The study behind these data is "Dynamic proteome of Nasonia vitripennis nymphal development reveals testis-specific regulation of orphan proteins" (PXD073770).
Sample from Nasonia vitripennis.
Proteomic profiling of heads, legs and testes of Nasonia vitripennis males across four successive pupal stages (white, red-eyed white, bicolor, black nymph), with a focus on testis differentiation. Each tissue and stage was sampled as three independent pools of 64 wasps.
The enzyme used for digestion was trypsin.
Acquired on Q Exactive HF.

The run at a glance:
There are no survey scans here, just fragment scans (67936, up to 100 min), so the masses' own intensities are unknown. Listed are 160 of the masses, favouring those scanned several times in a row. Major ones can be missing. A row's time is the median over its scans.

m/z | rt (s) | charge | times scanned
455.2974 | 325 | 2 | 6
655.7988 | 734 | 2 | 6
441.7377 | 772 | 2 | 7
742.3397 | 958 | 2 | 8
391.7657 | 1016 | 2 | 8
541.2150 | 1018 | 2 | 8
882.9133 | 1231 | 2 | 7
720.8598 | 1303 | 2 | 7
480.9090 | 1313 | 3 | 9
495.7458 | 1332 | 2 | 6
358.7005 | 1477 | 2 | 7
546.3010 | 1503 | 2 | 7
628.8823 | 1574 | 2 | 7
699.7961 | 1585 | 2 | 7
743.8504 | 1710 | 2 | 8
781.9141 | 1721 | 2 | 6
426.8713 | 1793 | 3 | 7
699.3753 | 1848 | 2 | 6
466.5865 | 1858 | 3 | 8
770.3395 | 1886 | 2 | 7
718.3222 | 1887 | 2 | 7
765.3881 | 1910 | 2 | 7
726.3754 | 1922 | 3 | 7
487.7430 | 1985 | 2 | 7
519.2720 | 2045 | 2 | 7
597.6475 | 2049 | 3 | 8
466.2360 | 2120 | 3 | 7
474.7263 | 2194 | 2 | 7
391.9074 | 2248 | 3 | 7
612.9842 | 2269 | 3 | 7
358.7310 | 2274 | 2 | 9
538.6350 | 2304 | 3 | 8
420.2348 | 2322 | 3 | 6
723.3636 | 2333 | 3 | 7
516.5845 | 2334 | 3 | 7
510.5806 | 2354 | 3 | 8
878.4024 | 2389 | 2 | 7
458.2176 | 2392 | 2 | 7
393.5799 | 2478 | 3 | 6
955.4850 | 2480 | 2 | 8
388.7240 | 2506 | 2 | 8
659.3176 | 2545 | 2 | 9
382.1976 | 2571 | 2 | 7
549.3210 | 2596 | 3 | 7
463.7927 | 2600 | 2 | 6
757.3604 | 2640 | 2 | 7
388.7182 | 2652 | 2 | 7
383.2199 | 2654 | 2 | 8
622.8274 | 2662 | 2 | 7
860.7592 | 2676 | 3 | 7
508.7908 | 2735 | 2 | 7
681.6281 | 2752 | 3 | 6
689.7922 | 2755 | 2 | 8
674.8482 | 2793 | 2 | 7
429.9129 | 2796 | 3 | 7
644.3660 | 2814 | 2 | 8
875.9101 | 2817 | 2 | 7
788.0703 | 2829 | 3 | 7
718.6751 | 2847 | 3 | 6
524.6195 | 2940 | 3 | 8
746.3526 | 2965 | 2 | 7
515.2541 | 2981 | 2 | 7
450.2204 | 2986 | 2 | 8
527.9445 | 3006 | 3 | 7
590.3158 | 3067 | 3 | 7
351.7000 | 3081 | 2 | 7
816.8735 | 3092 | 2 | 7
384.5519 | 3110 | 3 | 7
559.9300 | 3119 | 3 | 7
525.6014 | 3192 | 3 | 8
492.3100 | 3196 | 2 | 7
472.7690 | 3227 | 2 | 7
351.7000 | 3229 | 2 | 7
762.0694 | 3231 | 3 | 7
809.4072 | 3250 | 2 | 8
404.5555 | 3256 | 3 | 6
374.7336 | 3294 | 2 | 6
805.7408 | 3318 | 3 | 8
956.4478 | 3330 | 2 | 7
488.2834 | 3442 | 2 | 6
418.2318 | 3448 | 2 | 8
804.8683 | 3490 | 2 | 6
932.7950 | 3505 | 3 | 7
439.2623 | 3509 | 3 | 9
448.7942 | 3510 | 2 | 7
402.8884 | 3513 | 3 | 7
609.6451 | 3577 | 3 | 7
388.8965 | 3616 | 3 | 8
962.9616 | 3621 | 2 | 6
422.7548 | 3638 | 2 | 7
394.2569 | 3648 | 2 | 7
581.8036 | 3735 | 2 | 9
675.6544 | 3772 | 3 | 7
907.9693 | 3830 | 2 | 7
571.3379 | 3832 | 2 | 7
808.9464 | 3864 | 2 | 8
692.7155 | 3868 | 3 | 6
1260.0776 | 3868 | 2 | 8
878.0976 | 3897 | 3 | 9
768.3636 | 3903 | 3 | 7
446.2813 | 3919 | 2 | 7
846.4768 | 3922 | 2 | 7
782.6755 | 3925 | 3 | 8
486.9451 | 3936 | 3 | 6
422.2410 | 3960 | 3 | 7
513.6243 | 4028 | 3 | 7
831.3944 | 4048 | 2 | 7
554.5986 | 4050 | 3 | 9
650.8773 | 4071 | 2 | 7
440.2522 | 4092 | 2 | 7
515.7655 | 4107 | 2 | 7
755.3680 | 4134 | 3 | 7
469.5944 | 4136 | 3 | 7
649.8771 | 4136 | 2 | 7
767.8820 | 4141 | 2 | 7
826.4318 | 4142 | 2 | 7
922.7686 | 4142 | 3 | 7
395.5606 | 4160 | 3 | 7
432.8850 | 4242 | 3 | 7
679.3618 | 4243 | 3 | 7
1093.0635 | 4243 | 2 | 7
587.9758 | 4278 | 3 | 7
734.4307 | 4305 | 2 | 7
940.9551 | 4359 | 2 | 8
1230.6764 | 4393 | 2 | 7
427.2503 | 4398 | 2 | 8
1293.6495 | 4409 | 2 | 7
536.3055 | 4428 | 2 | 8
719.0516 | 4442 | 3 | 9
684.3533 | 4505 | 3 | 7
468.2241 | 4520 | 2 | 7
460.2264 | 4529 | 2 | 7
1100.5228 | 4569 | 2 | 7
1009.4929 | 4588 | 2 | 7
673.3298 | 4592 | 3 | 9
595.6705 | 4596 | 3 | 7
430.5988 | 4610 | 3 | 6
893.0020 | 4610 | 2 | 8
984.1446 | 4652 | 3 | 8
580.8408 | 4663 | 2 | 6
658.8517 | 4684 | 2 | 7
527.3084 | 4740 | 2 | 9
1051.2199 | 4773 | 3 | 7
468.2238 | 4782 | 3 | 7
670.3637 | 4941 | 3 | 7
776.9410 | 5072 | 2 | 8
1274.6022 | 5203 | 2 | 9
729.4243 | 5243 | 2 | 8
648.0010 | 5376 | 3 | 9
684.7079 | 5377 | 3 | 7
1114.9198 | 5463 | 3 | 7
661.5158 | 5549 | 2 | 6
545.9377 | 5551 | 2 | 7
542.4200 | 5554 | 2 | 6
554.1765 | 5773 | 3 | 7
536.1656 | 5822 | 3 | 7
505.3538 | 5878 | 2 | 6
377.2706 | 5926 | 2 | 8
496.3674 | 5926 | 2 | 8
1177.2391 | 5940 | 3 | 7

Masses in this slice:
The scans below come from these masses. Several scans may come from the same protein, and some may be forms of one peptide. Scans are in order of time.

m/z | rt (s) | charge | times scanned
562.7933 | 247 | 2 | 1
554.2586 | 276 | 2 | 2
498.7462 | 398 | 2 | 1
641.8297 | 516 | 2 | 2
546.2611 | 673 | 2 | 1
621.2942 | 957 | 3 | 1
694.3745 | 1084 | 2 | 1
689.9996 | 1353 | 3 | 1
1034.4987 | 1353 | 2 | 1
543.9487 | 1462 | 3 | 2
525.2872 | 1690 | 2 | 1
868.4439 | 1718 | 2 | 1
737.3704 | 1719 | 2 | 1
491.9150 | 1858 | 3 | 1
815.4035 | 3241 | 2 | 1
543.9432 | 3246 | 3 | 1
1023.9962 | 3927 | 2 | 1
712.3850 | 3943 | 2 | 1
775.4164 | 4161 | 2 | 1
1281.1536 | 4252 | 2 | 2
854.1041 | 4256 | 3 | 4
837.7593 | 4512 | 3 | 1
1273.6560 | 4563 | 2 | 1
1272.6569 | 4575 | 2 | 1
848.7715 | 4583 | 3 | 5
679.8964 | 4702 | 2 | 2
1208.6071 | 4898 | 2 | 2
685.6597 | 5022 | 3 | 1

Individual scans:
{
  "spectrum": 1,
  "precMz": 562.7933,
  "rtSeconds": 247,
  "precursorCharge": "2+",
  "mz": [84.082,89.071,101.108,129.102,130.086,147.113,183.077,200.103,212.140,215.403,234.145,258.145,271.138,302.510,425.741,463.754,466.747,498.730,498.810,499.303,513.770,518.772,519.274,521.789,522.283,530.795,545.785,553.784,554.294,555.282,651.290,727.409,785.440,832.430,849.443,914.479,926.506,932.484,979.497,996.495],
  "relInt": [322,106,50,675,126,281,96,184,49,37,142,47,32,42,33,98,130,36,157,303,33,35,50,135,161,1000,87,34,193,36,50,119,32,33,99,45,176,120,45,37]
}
Assignments: 530.795 (precursor-CH4SO^2), 129.102 (y1-H2O), 84.082 (immonium K-NH3), 147.113 (y1), 130.086 (y1-NH3), 932.484 (y8-CH4SO), 849.443 (b7), 101.108 (a1), 212.140 (b2-CH4SO), 258.145 (y2-H2O), 914.479 (b8-CH4SO), 996.495 (y8), 553.784 (precursor-H2O^2), 832.430 (y7-NH3)
Proposed sequence: KM(ox)QGM(ox)KLEK
Confidence: 0.75
Source protein: Tropomyosin (A0A7M7QTT8), if the peptide is right

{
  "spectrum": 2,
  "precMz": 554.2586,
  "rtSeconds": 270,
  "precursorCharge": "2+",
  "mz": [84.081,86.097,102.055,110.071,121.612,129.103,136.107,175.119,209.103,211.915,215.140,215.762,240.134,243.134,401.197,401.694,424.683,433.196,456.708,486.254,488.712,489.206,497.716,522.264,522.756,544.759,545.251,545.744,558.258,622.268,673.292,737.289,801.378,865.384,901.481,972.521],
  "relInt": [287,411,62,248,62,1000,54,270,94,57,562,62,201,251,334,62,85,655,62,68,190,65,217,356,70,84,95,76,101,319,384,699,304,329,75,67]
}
Assignments: 737.289 (y6), 433.196 (y7^2), 215.140 (a2), 86.097 (immonium L/I), 673.292 (y6-CH4SO), 522.264 (precursor-CH4SO^2), 401.197 (y7-CH4SO^2), 865.384 (y7), 622.268 (y5), 84.081 (immonium K-NH3), 175.119 (y1), 243.134 (b2), 497.716 (y8^2), 488.712 (y8-H2O^2), 545.251 (precursor-H2O^2), 424.683 (y7-NH3^2), 545.744 (precursor-NH3^2), 486.254 (b4), 489.206 (y8-NH3^2), 102.055 (immonium E)
Proposed sequence: LEKDNAM(ox)DR
Confidence: 0.99
Source protein: Tropomyosin (A0A7M7QTT8)

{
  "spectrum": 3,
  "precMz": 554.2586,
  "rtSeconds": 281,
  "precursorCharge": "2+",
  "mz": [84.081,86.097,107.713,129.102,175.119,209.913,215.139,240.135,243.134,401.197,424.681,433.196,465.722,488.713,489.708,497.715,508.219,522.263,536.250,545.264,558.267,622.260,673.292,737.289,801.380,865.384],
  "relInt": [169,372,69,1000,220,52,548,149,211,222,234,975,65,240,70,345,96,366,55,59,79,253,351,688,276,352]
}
Same precursor as scan 2 and at about the same time. Shared peaks include scan 2's b2, y1, y5, y6, y7, y7^2 and y8^2.
Assignments: 433.196 (y7^2), 737.289 (y6), 215.139 (a2), 86.097 (immonium L/I), 522.263 (precursor-CH4SO^2), 865.384 (y7), 673.292 (y6-CH4SO), 497.715 (y8^2), 622.260 (y5), 488.713 (y8-H2O^2), 424.681 (y7-NH3^2), 401.197 (y7-CH4SO^2), 175.119 (y1), 243.134 (b2), 84.081 (immonium K-NH3), 508.219 (y4), 558.267 (y5-CH4SO), 465.722 (y8-CH4SO^2)
Proposed sequence: LEKDNAM(ox)DR
Confidence: 0.99
Source protein: Tropomyosin (A0A7M7QTT8)

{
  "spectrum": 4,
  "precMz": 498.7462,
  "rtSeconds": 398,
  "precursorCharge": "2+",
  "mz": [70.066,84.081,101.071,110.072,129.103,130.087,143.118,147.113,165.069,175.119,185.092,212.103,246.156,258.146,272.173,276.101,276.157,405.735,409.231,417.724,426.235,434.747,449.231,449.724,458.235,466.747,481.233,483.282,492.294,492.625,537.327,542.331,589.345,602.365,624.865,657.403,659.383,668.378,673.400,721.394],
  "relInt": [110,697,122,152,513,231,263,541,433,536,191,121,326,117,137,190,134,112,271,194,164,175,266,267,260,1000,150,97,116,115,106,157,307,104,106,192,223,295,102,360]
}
Assignments: 466.747 (precursor-CH4SO^2), 84.081 (immonium K-NH3), 147.113 (y1), 129.103 (y1-H2O), 721.394 (y6), 130.087 (y1-NH3), 276.101 (b2), 276.157 (y2), 101.071 (immonium Q), 212.103 (b2-CH4SO), 258.146 (y2-H2O)
Proposed sequence: M(ox)QGM(ox)KLEK
Confidence: 0.90
Source protein: Tropomyosin (A0A7M7QTT8)

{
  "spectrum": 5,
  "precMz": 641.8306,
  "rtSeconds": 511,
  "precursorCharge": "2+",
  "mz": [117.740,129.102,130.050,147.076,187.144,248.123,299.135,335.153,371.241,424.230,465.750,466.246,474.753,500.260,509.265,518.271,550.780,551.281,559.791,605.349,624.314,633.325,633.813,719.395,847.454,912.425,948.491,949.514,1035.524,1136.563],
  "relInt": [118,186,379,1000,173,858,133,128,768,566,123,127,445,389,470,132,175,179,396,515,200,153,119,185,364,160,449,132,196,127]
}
Assignments: 147.076 (y1), 248.123 (y2), 371.241 (b3), 424.230 (b7^2), 605.349 (b5), 509.265 (b9-H2O^2), 948.491 (b8), 474.753 (b8^2), 559.791 (b10-H2O^2), 130.050 (y1-NH3), 847.454 (b7), 1035.524 (b9), 719.395 (b6), 187.144 (a2), 912.425 (y8), 633.325 (precursor-NH3^2), 518.271 (b9^2), 335.153 (y3), 1136.563 (b10), 466.246 (b8-NH3^2), 465.750 (b8-H2O^2)
Proposed sequence: TLRPHNQTSTQ
Confidence: 0.99
Source protein: N-terminal methionine N(alpha)-acetyltransferase NatE (A0A7M7GKX6)

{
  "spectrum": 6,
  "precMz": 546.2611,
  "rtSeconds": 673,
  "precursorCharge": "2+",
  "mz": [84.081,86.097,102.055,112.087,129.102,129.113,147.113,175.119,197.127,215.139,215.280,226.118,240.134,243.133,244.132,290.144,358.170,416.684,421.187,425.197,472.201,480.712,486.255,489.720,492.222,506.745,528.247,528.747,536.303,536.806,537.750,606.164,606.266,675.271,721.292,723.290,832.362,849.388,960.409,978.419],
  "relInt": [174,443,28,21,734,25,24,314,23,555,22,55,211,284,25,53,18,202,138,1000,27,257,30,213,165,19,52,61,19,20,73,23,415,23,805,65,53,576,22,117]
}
Compared with scan 2, this peptide measures about 15.99 Da lighter. The peaks in common include that scan's b2, b4 and y1. Shifted by that mass, divided by the ion's charge: that scan's y5 to 606.266, y6 to 721.292, y7 to 849.388, y7^2 to 425.197, y8^2 to 489.720.
Assignments: 425.197 (y7^2), 721.292 (y6), 849.388 (y7), 215.139 (a2), 86.097 (immonium L/I), 606.266 (y5), 175.119 (y1), 243.133 (b2), 480.712 (y8-H2O^2), 489.720 (y8^2), 416.684 (y7-NH3^2), 84.081 (immonium K-NH3), 492.222 (y4), 421.187 (y3), 537.750 (precursor-NH3^2), 290.144 (y2), 832.362 (y7-NH3), 486.255 (b4), 102.055 (immonium E), 129.113 (immonium R), 112.087 (immonium R-NH3), 358.170 (internal KDN)
Proposed sequence: LEKDNAMDR
Confidence: 0.99
Source protein: Tropomyosin (A0A7M7QTT8)

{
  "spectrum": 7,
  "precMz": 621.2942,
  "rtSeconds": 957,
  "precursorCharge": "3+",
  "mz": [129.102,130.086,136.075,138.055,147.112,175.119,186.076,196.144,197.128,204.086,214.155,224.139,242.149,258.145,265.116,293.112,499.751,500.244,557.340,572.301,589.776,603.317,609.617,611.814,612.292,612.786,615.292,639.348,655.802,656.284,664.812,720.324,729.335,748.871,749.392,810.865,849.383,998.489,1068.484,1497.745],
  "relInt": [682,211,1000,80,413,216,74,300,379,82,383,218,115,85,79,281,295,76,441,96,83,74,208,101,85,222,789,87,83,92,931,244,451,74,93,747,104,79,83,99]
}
Assignments: 136.075 (immonium Y), 664.812 (y12^2), 615.292 (precursor-H2O^3), 810.865 (y14^2), 129.102 (y1-H2O), 729.335 (y13^2), 147.112 (y1), 214.155 (a2), 499.751 (y9^2), 293.112 (internal YE), 720.324 (y13-H2O^2), 612.786 (y11-NH3^2), 224.139 (b2-H2O), 130.086 (y1-NH3), 242.149 (b2), 849.383 (b15-H2O^2), 258.145 (y2-H2O), 612.292 (y11-H2O^2), 655.802 (y12-H2O^2), 265.116 (internal YE-CO), 998.489 (y9)
Proposed sequence: QLYESQDSAHRAEAEK
Confidence: 0.90
Source protein: Importin N-terminal domain-containing protein (100122978, A0A7M7M790)

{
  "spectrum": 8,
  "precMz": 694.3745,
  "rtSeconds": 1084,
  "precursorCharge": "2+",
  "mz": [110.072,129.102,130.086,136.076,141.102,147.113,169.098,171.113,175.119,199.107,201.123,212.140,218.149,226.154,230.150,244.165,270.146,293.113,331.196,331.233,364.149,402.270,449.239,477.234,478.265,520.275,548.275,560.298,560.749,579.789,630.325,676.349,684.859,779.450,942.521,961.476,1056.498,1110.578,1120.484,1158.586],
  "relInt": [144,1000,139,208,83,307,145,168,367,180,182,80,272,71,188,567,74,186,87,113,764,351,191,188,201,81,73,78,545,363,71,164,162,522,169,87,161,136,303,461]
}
Assignments: 779.450 (y7), 1158.586 (y10), 175.119 (y1), 579.789 (y10^2), 136.076 (immonium Y), 230.150 (b2), 942.521 (y8), 110.072 (immonium H), 212.140 (b2-H2O)
Proposed sequence: TKSEYPLHSAVR
Confidence: 0.90
Source protein: Ankyrin repeat and FYVE domain-containing protein 1 (100119128, A0A7M7IPU0)

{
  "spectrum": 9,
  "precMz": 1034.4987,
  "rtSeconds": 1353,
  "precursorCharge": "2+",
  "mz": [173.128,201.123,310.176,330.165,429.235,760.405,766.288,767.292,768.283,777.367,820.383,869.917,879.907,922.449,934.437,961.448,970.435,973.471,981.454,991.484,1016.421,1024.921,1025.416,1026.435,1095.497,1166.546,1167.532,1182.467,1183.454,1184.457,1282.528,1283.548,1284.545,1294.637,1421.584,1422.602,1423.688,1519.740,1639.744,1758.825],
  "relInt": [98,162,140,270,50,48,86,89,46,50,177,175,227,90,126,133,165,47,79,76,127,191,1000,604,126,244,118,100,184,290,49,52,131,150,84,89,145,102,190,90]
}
Assignments: 330.165 (b3), 1166.546 (y9), 879.907 (b15^2), 1639.744 (y13), 820.383 (y13^2), 869.917 (y14^2), 201.123 (b2), 1294.637 (y10), 1423.688 (y11), 310.176 (y2), 961.448 (b16^2), 1095.497 (y8), 934.437 (y15^2), 173.128 (a2), 1758.825 (b15), 981.454 (y7), 429.235 (b4), 973.471 (b9)
Proposed sequence: SLEVSEEKANQREEEYK
Confidence: 0.99
Source protein: a variant or close relative of Tropomyosin (A0A7M7QTT8)

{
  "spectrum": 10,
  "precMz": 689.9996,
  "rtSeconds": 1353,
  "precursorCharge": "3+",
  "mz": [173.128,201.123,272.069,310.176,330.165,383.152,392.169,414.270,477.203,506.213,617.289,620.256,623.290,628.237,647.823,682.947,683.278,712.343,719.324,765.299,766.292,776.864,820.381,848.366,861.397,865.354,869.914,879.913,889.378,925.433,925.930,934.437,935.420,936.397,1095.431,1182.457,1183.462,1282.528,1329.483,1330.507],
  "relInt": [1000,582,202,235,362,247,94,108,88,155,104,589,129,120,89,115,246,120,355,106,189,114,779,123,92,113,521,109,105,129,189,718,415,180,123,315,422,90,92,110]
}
Same neutral mass as scan 9, in a different charge state and at about the same time. The peaks in common include that scan's b2, b3, b15^2, y2, y13^2, y14^2 and y15^2.
Assignments: 173.128 (a2), 820.381 (y13^2), 934.437 (y15^2), 201.123 (b2), 869.914 (y14^2), 330.165 (b3), 310.176 (y2), 925.930 (y15-NH3^2), 925.433 (y15-H2O^2), 623.290 (y15^3), 712.343 (y11^2), 776.864 (y12^2), 879.913 (b15^2), 861.397 (y14-NH3^2), 647.823 (y10^2)
Proposed sequence: SLEVSEEKANQREEEYK
Confidence: 0.90
Source protein: a variant or close relative of Tropomyosin (A0A7M7QTT8)
Probable second peptide in the scan: QC(cam)VEEHVSC(cam)SEVNNC(cam)GR, 3+, precursor 688.62. Ions: 392.169 (y3), 506.213 (y4), 620.256 (y5), 719.324 (y6), 848.366 (y7), 1095.431 (y9), 1182.457 (y10)

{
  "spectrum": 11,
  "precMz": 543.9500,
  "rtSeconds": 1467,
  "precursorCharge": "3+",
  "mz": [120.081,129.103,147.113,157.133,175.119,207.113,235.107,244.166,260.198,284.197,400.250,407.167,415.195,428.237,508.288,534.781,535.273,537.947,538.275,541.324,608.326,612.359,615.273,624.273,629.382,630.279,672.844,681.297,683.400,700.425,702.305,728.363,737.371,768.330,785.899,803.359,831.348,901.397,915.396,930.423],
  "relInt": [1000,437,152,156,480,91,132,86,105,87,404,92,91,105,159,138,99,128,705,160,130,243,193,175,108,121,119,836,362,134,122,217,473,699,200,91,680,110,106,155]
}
Assignments: 538.275 (precursor-NH3^3), 831.348 (b7), 175.119 (y1), 737.371 (y13^2), 400.250 (y7^2), 683.400 (y6-NH3), 612.359 (y5-NH3), 728.363 (b13^2), 615.273 (b5), 541.324 (y4-NH3), 508.288 (y9^2), 930.423 (b8), 700.425 (y6), 235.107 (b4-NH3^2), 608.326 (y11^2), 537.947 (precursor-H2O^3), 702.305 (b6), 672.844 (y12^2), 629.382 (y5), 428.237 (y3-NH3), 803.359 (a7), 415.195 (b3)
Proposed sequence: REEAESEVAALNRR
Confidence: 0.99
Source protein: a variant or close relative of Tropomyosin (A0A7M7QTT8)
Probable second peptide in the scan: GDFSGGYNDR, 2+, precursor 544.23. Ions: 624.273 (y5), 681.297 (y6), 768.330 (y7), 915.396 (y8)

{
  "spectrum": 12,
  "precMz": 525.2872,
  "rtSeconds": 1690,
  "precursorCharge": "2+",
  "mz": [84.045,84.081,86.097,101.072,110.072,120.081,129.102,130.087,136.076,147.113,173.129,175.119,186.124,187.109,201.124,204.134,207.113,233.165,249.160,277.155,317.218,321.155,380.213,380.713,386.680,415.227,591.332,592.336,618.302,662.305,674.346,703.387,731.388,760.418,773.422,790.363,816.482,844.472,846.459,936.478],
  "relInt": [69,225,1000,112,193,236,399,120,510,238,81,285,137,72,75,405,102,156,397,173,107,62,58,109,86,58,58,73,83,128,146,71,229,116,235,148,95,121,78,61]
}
Assignments: 86.097 (immonium L/I), 136.076 (immonium Y), 129.102 (y1-H2O), 249.160 (a2), 147.113 (y1), 84.081 (immonium K-NH3), 277.155 (b2), 674.346 (y6), 130.087 (y1-NH3), 101.072 (immonium Q), 84.045 (immonium Q-NH3), 936.478 (y8)
Proposed sequence: IYVGDQVQK
Confidence: 0.99
Source protein: Importin N-terminal domain-containing protein (100122978, A0A7M7M790)

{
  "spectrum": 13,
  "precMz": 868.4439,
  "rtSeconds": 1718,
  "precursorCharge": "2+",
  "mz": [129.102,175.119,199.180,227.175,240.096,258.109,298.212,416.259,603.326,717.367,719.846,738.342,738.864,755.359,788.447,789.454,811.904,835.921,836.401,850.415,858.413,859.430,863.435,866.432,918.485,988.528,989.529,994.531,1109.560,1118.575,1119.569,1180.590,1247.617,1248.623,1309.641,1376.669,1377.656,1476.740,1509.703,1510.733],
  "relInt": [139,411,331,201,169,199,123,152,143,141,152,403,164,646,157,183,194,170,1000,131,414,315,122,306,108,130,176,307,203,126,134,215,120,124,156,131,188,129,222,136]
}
Assignments: 755.359 (y13^2), 175.119 (y1), 738.342 (y6), 199.180 (a2), 859.430 (precursor-H2O^2), 994.531 (y8), 866.432 (y7), 1509.703 (y13), 1180.590 (y10), 1109.560 (y9), 227.175 (b2), 811.904 (y14^2), 1309.641 (y11), 719.846 (y12^2), 298.212 (b3)
Proposed sequence: LIAEEADKKYEEAAR
Confidence: 0.99
Source protein: a variant or close relative of Tropomyosin (A0A7M7QTT8)

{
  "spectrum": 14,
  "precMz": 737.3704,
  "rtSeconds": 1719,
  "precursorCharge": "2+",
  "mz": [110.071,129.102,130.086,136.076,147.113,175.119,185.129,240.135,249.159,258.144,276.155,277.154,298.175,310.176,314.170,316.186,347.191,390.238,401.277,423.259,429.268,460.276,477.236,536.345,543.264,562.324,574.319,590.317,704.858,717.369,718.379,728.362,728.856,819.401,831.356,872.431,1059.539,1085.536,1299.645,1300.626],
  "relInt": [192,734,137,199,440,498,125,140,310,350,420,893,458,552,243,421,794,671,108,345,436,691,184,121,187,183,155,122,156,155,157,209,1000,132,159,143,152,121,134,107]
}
Assignments: 728.856 (precursor-NH3^2), 175.119 (y1), 728.362 (precursor-H2O^2), 831.356 (b7), 1059.539 (y10), 1300.626 (y12-NH3)
Proposed sequence: REEAESEVAALNR
Confidence: 0.90
Source protein: a variant or close relative of Tropomyosin (A0A7M7QTT8)

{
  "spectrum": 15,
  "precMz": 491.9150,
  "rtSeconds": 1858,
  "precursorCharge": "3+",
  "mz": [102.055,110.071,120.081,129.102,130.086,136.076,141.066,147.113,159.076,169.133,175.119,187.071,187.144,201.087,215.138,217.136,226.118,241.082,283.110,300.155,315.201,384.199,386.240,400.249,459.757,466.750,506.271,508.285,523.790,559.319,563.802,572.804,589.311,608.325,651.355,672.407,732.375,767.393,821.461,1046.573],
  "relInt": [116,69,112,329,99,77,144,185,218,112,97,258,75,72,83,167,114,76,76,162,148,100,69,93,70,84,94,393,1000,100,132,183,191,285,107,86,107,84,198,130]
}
Compared with scan 11, this peptide measures about 156.11 Da lighter. The peaks in common include scan 11's y1, y7^2, y9^2 and y11^2.
Assignments: 508.285 (y9^2), 608.325 (y11^2), 572.804 (y10^2), 300.155 (internal EVA), 563.802 (y10-H2O^2), 102.055 (a1), 175.119 (y1), 400.249 (y7^2), 241.082 (b2-H2O)
Proposed sequence: EEAESEVAALNRR
Confidence: 0.99
Source protein: a variant or close relative of Tropomyosin (A0A7M7QTT8)

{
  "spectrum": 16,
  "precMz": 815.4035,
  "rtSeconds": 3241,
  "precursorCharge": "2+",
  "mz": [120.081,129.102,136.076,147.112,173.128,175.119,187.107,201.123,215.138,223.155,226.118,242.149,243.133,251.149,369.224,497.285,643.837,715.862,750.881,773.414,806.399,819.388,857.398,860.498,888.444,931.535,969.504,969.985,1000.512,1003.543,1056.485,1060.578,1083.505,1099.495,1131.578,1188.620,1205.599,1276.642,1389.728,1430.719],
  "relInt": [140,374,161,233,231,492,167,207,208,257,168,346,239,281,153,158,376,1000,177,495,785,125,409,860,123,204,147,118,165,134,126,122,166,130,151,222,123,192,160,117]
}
Assignments: 806.399 (precursor-H2O^2), 773.414 (y6), 175.119 (y1), 857.398 (b7), 643.837 (y10^2), 201.123 (a2), 750.881 (y12^2), 888.444 (y7)
Proposed sequence: EVDRLEDELINER
Confidence: 0.90
Source protein: a variant or close relative of Tropomyosin (A0A7M7QTT8)

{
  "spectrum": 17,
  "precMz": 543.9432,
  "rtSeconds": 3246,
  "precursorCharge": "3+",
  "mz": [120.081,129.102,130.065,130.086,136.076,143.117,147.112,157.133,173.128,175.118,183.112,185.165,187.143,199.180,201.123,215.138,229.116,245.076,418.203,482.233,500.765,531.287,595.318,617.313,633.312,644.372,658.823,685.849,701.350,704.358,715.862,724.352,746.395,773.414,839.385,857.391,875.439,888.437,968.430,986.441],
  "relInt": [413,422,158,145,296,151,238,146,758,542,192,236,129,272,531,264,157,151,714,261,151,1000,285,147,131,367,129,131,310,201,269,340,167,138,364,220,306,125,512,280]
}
Same neutral mass as scan 16, at another charge and at about the same time. Recurring here: that scan's b7, y1, y6 and y7.
Assignments: 531.287 (y4), 418.203 (y3), 175.118 (y1), 201.123 (a2), 968.430 (b8-H2O), 644.372 (y5), 839.385 (b7-H2O), 724.352 (b6-H2O), 701.350 (y11^2), 595.318 (b5-H2O), 986.441 (b8), 482.233 (b4-H2O), 857.391 (b7), 229.116 (b2), 245.076 (internal ED), 773.414 (y6), 888.437 (y7)
Proposed sequence: EVDRLEDELINER
Confidence: 0.99
Source protein: a variant or close relative of Tropomyosin (A0A7M7QTT8)

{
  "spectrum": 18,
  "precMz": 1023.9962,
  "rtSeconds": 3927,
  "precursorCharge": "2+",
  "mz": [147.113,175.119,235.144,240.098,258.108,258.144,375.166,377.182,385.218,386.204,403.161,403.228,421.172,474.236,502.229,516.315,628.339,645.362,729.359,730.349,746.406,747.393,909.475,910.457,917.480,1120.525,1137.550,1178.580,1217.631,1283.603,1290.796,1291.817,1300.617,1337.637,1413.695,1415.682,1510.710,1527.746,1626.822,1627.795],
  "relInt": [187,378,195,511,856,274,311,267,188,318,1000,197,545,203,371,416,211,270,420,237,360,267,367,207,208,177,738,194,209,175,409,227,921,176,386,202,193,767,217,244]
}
Assignments: 403.161 (b3-H2O), 1300.617 (y10), 258.108 (b2), 1527.746 (y12), 1137.550 (y9), 421.172 (b3), 240.098 (b2-H2O), 729.359 (b6-H2O), 516.315 (y4), 1413.695 (y11), 502.229 (b4-H2O), 909.475 (y7), 746.406 (y6), 386.204 (y3-NH3), 258.144 (y2-NH3), 645.362 (y5), 377.182 (internal YVN), 1626.822 (y13), 403.228 (y3), 1510.710 (y12-NH3), 385.218 (y3-H2O), 147.113 (y1), 1283.603 (y10-NH3)
Proposed sequence: EQYVNLYNNYTELQQK
Confidence: 0.99
Source protein: Ankyrin repeat and FYVE domain-containing protein 1 (100119128, A0A7M7IPU0)

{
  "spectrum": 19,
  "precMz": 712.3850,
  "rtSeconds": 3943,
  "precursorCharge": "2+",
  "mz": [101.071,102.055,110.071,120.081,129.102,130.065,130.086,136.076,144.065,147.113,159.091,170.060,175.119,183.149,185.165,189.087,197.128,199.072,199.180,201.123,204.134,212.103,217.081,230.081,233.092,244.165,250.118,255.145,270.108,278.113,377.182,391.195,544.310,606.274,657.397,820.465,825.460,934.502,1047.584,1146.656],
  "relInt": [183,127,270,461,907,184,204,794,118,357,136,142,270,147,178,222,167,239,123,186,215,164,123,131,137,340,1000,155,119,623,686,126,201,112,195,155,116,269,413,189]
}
Assignments: 250.118 (a2), 129.102 (y1-H2O), 136.076 (immonium Y), 377.182 (b3), 278.113 (b2), 1047.584 (y9), 147.113 (y1), 244.165 (y2), 934.502 (y8), 130.086 (y1-NH3), 544.310 (y5), 657.397 (y6), 1146.656 (y10), 101.071 (immonium Q), 820.465 (y7), 391.195 (internal LNY)
Proposed sequence: NYVLNYLATQPK
Confidence: 0.99
Source protein: Importin N-terminal domain-containing protein (100122978, A0A7M7M790)

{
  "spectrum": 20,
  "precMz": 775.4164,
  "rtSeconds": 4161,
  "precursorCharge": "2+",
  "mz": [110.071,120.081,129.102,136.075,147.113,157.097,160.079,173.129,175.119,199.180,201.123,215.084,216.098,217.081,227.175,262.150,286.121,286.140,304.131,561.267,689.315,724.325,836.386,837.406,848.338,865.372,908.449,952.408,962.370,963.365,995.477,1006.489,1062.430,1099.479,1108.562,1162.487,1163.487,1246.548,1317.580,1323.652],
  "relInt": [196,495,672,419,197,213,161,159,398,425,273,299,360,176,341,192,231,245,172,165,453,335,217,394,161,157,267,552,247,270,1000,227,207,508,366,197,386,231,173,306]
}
Assignments: 995.477 (y8), 199.180 (a2), 136.075 (immonium Y), 175.119 (y1), 837.406 (y6), 1108.562 (y9), 227.175 (b2), 724.325 (y5), 1323.652 (y11), 908.449 (y7), 561.267 (y4)
Proposed sequence: LLSQISALYEEQR
Confidence: 0.99
Source protein: Ankyrin repeat and FYVE domain-containing protein 1 (100119128, A0A7M7IPU0)

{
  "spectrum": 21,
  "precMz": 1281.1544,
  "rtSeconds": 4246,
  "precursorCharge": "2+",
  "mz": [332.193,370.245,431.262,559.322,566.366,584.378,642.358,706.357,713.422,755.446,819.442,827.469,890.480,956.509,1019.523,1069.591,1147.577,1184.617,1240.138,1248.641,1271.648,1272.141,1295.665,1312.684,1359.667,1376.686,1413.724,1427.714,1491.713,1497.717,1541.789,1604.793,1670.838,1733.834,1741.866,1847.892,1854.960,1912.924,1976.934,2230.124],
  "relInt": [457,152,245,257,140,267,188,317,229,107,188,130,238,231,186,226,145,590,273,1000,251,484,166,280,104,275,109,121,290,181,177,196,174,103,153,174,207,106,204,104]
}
Assignments: 1248.641 (y11), 1184.617 (b10), 1272.141 (precursor-NH3^2), 332.193 (y3), 706.357 (y6), 1491.713 (y13), 1312.684 (b11), 1376.686 (y12), 584.378 (b5), 559.322 (y5), 1271.648 (precursor-H2O^2), 431.262 (y4), 890.480 (y8), 956.509 (b8), 713.422 (b6), 1069.591 (b9), 1854.960 (b16), 1976.934 (y17), 1604.793 (y14), 819.442 (y7), 642.358 (y6-CH4SO), 1019.523 (y9), 1541.789 (b13), 1670.838 (b14), 1847.892 (y16), 1295.665 (b11-NH3), 1741.866 (b15), 370.245 (b3), 1147.577 (y10), 566.366 (b5-H2O), 827.469 (b7), 1427.714 (y13-CH4SO), 1413.724 (b12), 755.446 (y7-CH4SO), 1912.924 (y17-CH4SO), 1359.667 (y12-NH3), 1733.834 (y15)
Proposed sequence: KIQTIENELDQTQEALM(ox)QVNAK as its M+1 isotope
Confidence: 0.99
Source protein: Tropomyosin (A0A7M7QTT8)

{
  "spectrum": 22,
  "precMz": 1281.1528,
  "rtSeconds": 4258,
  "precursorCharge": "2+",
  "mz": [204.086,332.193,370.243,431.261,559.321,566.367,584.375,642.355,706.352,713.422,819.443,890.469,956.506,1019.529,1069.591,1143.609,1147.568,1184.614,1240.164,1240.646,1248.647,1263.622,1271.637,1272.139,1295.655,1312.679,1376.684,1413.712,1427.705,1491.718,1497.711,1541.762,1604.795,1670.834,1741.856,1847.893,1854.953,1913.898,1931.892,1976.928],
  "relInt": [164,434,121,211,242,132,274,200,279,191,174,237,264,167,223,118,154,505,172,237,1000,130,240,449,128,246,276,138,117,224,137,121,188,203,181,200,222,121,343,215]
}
Assignments: 1248.647 (y11), 1184.614 (b10), 1272.139 (precursor-NH3^2), 332.193 (y3), 706.352 (y6), 1376.684 (y12), 584.375 (b5), 956.506 (b8), 1312.679 (b11), 559.321 (y5), 1271.637 (precursor-H2O^2), 890.469 (y8), 1491.718 (y13), 1069.591 (b9), 1854.953 (b16), 1976.928 (y17), 431.261 (y4), 1670.834 (b14), 642.355 (y6-CH4SO), 1847.893 (y16), 713.422 (b6), 1604.795 (y14), 1741.856 (b15), 819.443 (y7), 1019.529 (y9), 1147.568 (y10), 1413.712 (b12), 566.367 (b5-H2O), 1295.655 (b11-NH3), 1541.762 (b13), 370.243 (b3), 1427.705 (y13-CH4SO)
Proposed sequence: KIQTIENELDQTQEALM(ox)QVNAK as its M+1 isotope
Confidence: 0.99
Source protein: Tropomyosin (A0A7M7QTT8)

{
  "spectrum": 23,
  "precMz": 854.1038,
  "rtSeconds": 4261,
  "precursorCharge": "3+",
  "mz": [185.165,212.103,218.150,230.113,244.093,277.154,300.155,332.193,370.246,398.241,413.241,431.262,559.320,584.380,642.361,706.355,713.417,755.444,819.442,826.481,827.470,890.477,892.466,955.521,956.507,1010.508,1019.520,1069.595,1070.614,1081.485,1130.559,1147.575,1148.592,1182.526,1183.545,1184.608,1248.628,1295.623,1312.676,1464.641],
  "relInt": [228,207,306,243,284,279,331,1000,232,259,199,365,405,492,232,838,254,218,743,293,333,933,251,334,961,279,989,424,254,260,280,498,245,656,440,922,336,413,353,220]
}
Assignments: 332.193 (y3), 1019.520 (y9), 956.507 (b8), 890.477 (y8), 1184.608 (b10), 706.355 (y6), 819.442 (y7), 1147.575 (y10), 584.380 (b5), 1069.595 (b9), 559.320 (y5), 431.262 (y4), 1312.676 (b11), 1248.628 (y11), 955.521 (y9-CH4SO), 827.470 (b7), 218.150 (y2), 826.481 (y8-CH4SO), 244.093 (internal EN), 1130.559 (y10-NH3), 713.417 (b6), 230.113 (internal QT), 370.246 (b3), 642.361 (y6-CH4SO), 755.444 (y7-CH4SO), 212.103 (internal QT-H2O)
Proposed sequence: KIQTIENELDQTQEALM(ox)QVNAK
Confidence: 0.99
Source protein: Tropomyosin (A0A7M7QTT8)

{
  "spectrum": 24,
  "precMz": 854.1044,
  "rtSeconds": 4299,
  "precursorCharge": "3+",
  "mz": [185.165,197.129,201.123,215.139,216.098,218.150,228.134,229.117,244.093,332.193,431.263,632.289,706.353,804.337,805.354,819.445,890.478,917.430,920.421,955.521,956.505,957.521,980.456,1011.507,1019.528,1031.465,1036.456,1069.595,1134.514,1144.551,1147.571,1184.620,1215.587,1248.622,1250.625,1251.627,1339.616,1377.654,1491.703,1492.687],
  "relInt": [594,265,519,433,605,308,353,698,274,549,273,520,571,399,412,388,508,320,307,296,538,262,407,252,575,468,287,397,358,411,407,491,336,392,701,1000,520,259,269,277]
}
The same precursor as scan 23. Shared peaks include that scan's y3, y4, y6, y7, y8, y9, y10 and y11.
Assignments: 1019.528 (y9), 706.353 (y6), 332.193 (y3), 956.505 (b8), 201.123 (y2-NH3), 890.478 (y8), 1184.620 (b10), 1147.571 (y10), 980.456 (y17-NH3^2), 1069.595 (b9), 1248.622 (y11), 819.445 (y7), 218.150 (y2), 955.521 (y9-CH4SO), 431.263 (y4), 1491.703 (y13)
Proposed sequence: KIQTIENELDQTQEALM(ox)QVNAK
Confidence: 0.99
Source protein: Tropomyosin (A0A7M7QTT8)

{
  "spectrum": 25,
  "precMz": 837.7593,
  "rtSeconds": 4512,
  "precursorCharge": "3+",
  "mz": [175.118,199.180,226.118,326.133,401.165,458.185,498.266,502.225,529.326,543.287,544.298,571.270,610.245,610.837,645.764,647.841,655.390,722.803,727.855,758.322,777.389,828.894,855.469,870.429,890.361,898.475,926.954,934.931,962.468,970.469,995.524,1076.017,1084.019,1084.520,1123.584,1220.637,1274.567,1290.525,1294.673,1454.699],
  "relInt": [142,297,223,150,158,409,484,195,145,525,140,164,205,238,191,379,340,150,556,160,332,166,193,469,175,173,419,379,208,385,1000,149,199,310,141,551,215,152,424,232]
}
Assignments: 727.855 (y13^2), 543.287 (y5), 870.429 (y15^2), 1294.673 (y12), 647.841 (y12^2), 777.389 (y14^2), 199.180 (a2), 1454.699 (y13), 855.469 (y8), 175.118 (y1)
Proposed sequence: LLDETSLWVC(cam)PINDSPKPPSSR
Confidence: 0.90
Source protein: 6-phosphogluconolactonase (100119366, A0A7M7G857)

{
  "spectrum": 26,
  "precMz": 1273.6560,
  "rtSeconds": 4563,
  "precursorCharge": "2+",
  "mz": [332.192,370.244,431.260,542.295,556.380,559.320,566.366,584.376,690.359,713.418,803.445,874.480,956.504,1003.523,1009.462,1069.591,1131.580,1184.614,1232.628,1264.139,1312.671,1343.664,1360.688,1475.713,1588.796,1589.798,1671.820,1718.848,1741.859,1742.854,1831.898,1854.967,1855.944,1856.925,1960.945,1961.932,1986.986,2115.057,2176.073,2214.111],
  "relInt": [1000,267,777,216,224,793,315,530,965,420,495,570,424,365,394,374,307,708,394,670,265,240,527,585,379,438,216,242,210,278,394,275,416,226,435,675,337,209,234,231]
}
Assignments: 332.192 (y3), 690.359 (y6), 559.320 (y5), 431.260 (y4), 1184.614 (b10), 1264.139 (precursor-NH3^2), 1475.713 (y13), 874.480 (y8), 584.376 (b5), 1360.688 (y12), 803.445 (y7), 1589.798 (y14 iso1), 956.504 (b8), 713.418 (b6), 1232.628 (y11), 1831.898 (y16), 1588.796 (y14), 1069.591 (b9), 1003.523 (y9), 566.366 (b5-H2O), 1131.580 (y10), 1742.854 (b15 iso1), 370.244 (b3), 1312.671 (b11), 1343.664 (y12-NH3), 556.380 (a5), 542.295 (y5-NH3), 1741.859 (b15)
Proposed sequence: KIQTIENELDQTQEALMQVNAK as its M+2 isotope
Confidence: 0.99
Source protein: Tropomyosin (A0A7M7QTT8)

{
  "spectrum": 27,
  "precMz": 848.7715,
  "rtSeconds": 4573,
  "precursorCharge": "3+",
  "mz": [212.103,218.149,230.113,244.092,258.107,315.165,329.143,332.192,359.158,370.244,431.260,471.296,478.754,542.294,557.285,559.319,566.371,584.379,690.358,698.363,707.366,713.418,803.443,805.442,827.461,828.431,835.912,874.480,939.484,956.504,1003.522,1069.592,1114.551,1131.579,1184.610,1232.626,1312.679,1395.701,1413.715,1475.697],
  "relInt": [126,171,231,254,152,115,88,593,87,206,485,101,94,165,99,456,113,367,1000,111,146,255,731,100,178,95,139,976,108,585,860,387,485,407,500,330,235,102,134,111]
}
Against scan 23, the neutral mass is about 16.00 Da lighter. Shared peaks include that scan's b8, b9, b10, b11, y2, y3, y4 and y5. Moved by the same mass: scan 23's y6 to 690.358, y7 to 803.443, y8 to 874.480, y9 to 1003.522, y10 to 1131.579.
Assignments: 690.358 (y6), 874.480 (y8), 1003.522 (y9), 803.443 (y7), 332.192 (y3), 956.504 (b8), 1184.610 (b10), 1114.551 (y10-NH3), 431.260 (y4), 559.319 (y5), 1131.579 (y10), 1069.592 (b9), 584.379 (b5), 1232.626 (y11), 713.418 (b6), 244.092 (internal EN), 1312.679 (b11), 230.113 (internal QT), 370.244 (b3), 827.461 (b7), 218.149 (y2), 542.294 (y5-NH3), 258.107 (internal QE), 707.366 (b12^2), 835.912 (b14^2), 1413.715 (b12), 212.103 (internal QT-H2O), 315.165 (y3-NH3), 698.363 (b12-H2O^2), 939.484 (b8-NH3), 1395.701 (b12-H2O), 471.296 (b4), 557.285 (y10-H2O^2), 478.754 (b8^2), 329.143 (internal QEA), 359.158 (internal TQE)
Proposed sequence: KIQTIENELDQTQEALMQVNAK
Confidence: 0.99
Source protein: Tropomyosin (A0A7M7QTT8)

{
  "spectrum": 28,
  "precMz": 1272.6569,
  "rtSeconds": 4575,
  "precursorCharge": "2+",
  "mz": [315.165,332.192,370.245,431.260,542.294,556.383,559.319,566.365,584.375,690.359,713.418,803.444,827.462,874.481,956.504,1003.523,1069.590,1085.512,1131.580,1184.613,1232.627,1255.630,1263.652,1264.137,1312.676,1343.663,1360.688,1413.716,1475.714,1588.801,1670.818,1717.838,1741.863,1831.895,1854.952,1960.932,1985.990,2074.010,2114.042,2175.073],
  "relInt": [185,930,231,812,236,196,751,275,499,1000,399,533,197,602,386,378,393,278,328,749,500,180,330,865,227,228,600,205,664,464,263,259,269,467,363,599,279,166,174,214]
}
Same neutral mass as scan 27, in a different charge state and at about the same time. The peaks in common include scan 27's y4, y5, y6, y7, y8, y9, y10 and y11.
Assignments: 690.359 (y6), 332.192 (y3), 1264.137 (precursor-NH3^2), 431.260 (y4), 559.319 (y5), 1184.613 (b10), 1475.714 (y13), 874.481 (y8), 1360.688 (y12), 1960.932 (y17), 803.444 (y7), 1232.627 (y11), 584.375 (b5), 1831.895 (y16), 1588.801 (y14), 713.418 (b6), 1069.590 (b9), 956.504 (b8), 1003.523 (y9), 1854.952 (b16), 1263.652 (precursor-H2O^2), 1131.580 (y10), 1985.990 (b17), 566.365 (b5-H2O), 1741.863 (b15), 1670.818 (b14), 1717.838 (y15), 542.294 (y5-NH3), 370.245 (b3), 1343.663 (y12-NH3), 1312.676 (b11), 2175.073 (y19), 1413.716 (b12), 827.462 (b7), 556.383 (a5), 315.165 (y3-NH3), 2114.042 (b18), 2074.010 (y18)
Proposed sequence: KIQTIENELDQTQEALMQVNAK
Confidence: 0.99
Source protein: Tropomyosin (A0A7M7QTT8)

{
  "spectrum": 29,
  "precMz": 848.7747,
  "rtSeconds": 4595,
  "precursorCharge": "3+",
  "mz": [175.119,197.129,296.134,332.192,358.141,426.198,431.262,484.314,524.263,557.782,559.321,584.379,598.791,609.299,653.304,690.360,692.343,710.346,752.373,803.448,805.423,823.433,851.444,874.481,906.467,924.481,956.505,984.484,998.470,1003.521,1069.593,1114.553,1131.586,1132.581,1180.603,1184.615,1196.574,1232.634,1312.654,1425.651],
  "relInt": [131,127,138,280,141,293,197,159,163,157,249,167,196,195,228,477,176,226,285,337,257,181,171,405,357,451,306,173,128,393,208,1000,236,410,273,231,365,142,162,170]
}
The same neutral mass as scan 28, at another charge and at about the same time. Recurring here: that scan's y4, y5, y6, y7, y8, y9, y10 and y11.
Assignments: 1114.553 (y10-NH3), 690.360 (y6), 874.481 (y8), 1003.521 (y9), 803.448 (y7), 956.505 (b8), 332.192 (y3), 559.321 (y5), 1131.586 (y10), 1184.615 (b10), 1069.593 (b9), 431.262 (y4), 984.484 (b17-H2O^2), 584.379 (b5), 557.782 (y10-NH3^2), 1232.634 (y11)
Proposed sequence: KIQTIENELDQTQEALMQVNAK
Confidence: 0.99
Source protein: Tropomyosin (A0A7M7QTT8)

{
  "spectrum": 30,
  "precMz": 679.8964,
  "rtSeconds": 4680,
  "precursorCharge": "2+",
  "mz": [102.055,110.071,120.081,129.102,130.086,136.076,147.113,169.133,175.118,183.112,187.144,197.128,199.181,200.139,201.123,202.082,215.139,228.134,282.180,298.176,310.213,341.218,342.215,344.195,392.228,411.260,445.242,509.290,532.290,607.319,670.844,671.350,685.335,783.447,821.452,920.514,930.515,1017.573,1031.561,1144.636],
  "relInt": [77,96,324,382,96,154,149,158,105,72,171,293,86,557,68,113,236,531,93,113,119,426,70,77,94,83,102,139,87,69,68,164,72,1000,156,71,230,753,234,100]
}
Assignments: 783.447 (y7), 120.081 (immonium F), 197.128 (b2-H2O), 215.139 (b2), 1031.561 (y9), 930.515 (y8), 187.144 (a2), 310.213 (b3-H2O), 175.118 (y1), 445.242 (internal TFPV), 1144.636 (y10), 392.228 (y7^2), 411.260 (b4-H2O), 344.195 (internal FPV)
Proposed sequence: ITLTFPVINNAR
Confidence: 0.90
Source protein: 6-phosphogluconolactonase (100119366, A0A7M7G857)

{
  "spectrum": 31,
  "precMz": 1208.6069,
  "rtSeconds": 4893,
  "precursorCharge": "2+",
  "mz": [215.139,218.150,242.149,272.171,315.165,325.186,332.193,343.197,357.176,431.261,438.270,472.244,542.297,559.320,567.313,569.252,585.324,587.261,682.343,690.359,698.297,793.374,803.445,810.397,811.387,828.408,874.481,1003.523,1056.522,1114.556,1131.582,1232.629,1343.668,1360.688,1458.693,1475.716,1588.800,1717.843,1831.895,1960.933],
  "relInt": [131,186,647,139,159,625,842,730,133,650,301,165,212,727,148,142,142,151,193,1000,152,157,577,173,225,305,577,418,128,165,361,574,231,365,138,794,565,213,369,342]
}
Compared with scan 27, this peptide measures about 128.09 Da lighter. Shared peaks include scan 27's y4, y5, y6, y7, y8, y9, y10 and y11. Moved by the same mass: that scan's b3 to 242.149 (b2 here), b4 to 343.197 (b3 here), b6 to 585.324 (b5 here), b8 to 828.408 (b7 here), b10 to 1056.522 (b9 here).
Assignments: 690.359 (y6), 332.193 (y3), 1475.716 (y13), 343.197 (b3), 559.320 (y5), 431.261 (y4), 242.149 (b2), 325.186 (b3-H2O), 803.445 (y7), 874.481 (y8), 1232.629 (y11), 1588.800 (y14), 1003.523 (y9), 1831.895 (y16), 1360.688 (y12), 1131.582 (y10), 1960.933 (y17), 828.408 (b7), 438.270 (b4-H2O), 1343.668 (y12-NH3), 811.387 (b7-NH3), 1717.843 (y15), 542.297 (y5-NH3), 682.343 (b6-NH3), 218.150 (y2), 810.397 (b7-H2O), 1114.556 (y10-NH3), 315.165 (y3-NH3), 567.313 (b5-H2O), 585.324 (b5), 1458.693 (y13-NH3), 357.176 (internal IEN), 215.139 (internal TI), 1056.522 (b9)
Proposed sequence: IQTIENELDQTQEALMQVNAK
Confidence: 0.99
Source protein: Tropomyosin (A0A7M7QTT8)

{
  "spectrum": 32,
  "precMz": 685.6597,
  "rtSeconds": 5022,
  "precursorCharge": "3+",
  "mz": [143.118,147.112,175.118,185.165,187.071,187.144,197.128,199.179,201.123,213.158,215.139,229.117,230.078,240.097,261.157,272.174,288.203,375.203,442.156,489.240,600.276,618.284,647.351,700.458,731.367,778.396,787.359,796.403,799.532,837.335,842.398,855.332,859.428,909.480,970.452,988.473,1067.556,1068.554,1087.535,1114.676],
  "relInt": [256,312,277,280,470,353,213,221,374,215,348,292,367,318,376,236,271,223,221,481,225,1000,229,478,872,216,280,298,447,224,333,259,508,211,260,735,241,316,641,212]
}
Assignments: 618.284 (y6), 731.367 (y7), 988.473 (y9), 1087.535 (y10), 859.428 (y8), 489.240 (y5), 187.071 (b2), 261.157 (y3), 201.123 (internal VE-CO), 842.398 (y8-NH3), 147.112 (y1), 229.117 (internal VE), 185.165 (internal IV-CO), 970.452 (y9-H2O), 600.276 (y6-H2O), 837.335 (b8-H2O), 375.203 (y4), 213.158 (internal IV)
Proposed sequence: ADSYAAEFIVEQLENNGGK
Confidence: 0.99
Source protein: Ankyrin repeat and FYVE domain-containing protein 1 (100119128, A0A7M7IPU0)

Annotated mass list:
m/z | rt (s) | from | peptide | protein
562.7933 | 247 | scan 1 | KM(ox)QGM(ox)KLEK (uncertain) | Tropomyosin (A0A7M7QTT8), if the peptide is right
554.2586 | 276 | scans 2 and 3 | LEKDNAM(ox)DR | Tropomyosin (A0A7M7QTT8)
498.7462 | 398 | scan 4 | M(ox)QGM(ox)KLEK | Tropomyosin (A0A7M7QTT8)
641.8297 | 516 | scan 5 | TLRPHNQTSTQ | N-terminal methionine N(alpha)-acetyltransferase NatE (A0A7M7GKX6)
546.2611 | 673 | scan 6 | LEKDNAMDR | Tropomyosin (A0A7M7QTT8)
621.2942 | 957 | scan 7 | QLYESQDSAHRAEAEK | Importin N-terminal domain-containing protein (A0A7M7M790)
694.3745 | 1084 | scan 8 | TKSEYPLHSAVR | Ankyrin repeat and FYVE domain-containing protein 1 (A0A7M7IPU0)
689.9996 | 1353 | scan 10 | SLEVSEEKANQREEEYK | a variant or close relative of Tropomyosin (A0A7M7QTT8)
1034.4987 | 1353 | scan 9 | SLEVSEEKANQREEEYK | a variant or close relative of Tropomyosin (A0A7M7QTT8)
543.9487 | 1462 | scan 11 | REEAESEVAALNRR | a variant or close relative of Tropomyosin (A0A7M7QTT8)
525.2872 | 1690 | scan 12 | IYVGDQVQK | Importin N-terminal domain-containing protein (A0A7M7M790)
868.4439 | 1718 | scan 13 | LIAEEADKKYEEAAR | a variant or close relative of Tropomyosin (A0A7M7QTT8)
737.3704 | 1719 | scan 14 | REEAESEVAALNR | a variant or close relative of Tropomyosin (A0A7M7QTT8)
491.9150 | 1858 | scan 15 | EEAESEVAALNRR | a variant or close relative of Tropomyosin (A0A7M7QTT8)
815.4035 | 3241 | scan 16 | EVDRLEDELINER | a variant or close relative of Tropomyosin (A0A7M7QTT8)
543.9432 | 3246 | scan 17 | EVDRLEDELINER | a variant or close relative of Tropomyosin (A0A7M7QTT8)
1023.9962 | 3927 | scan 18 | EQYVNLYNNYTELQQK | Ankyrin repeat and FYVE domain-containing protein 1 (A0A7M7IPU0)
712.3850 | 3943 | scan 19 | NYVLNYLATQPK | Importin N-terminal domain-containing protein (A0A7M7M790)
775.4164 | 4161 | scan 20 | LLSQISALYEEQR | Ankyrin repeat and FYVE domain-containing protein 1 (A0A7M7IPU0)
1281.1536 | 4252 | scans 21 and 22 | KIQTIENELDQTQEALM(ox)QVNAK as its M+1 isotope | Tropomyosin (A0A7M7QTT8)
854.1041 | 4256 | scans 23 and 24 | KIQTIENELDQTQEALM(ox)QVNAK | Tropomyosin (A0A7M7QTT8)
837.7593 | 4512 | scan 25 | LLDETSLWVC(cam)PINDSPKPPSSR | 6-phosphogluconolactonase (A0A7M7G857)
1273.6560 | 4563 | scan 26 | KIQTIENELDQTQEALMQVNAK as its M+2 isotope | Tropomyosin (A0A7M7QTT8)
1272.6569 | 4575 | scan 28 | KIQTIENELDQTQEALMQVNAK | Tropomyosin (A0A7M7QTT8)
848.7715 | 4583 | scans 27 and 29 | KIQTIENELDQTQEALMQVNAK | Tropomyosin (A0A7M7QTT8)
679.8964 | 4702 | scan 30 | ITLTFPVINNAR | 6-phosphogluconolactonase (A0A7M7G857)
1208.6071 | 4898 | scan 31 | IQTIENELDQTQEALMQVNAK | Tropomyosin (A0A7M7QTT8)
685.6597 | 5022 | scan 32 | ADSYAAEFIVEQLENNGGK | Ankyrin repeat and FYVE domain-containing protein 1 (A0A7M7IPU0)

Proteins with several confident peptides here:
- Scans 2, 3, 4, 6, 9, 10, 11, 13, 14, 15, 16, 17, 21, 22, 23, 24, 26, 27, 28, 29 and 31: 10 peptides of Tropomyosin (A0A7M7QTT8) or of its close relatives. Scan 1 may belong here too.
- Scans 7, 12 and 19: 3 peptides of Importin N-terminal domain-containing protein (100122978, A0A7M7M790). These scans cover residues 16-31, 87-98 and 566-574 of its 1108 residues.
- Scans 8, 18, 20 and 32: 4 peptides of Ankyrin repeat and FYVE domain-containing protein 1 (100119128, A0A7M7IPU0). These scans cover residues 19-34, 51-63, 208-219 and 292-310 of its 1129 residues.
- Scans 25 and 30: 2 peptides of 6-phosphogluconolactonase (100119366, A0A7M7G857). These scans cover residues 154-187 of its 236 residues.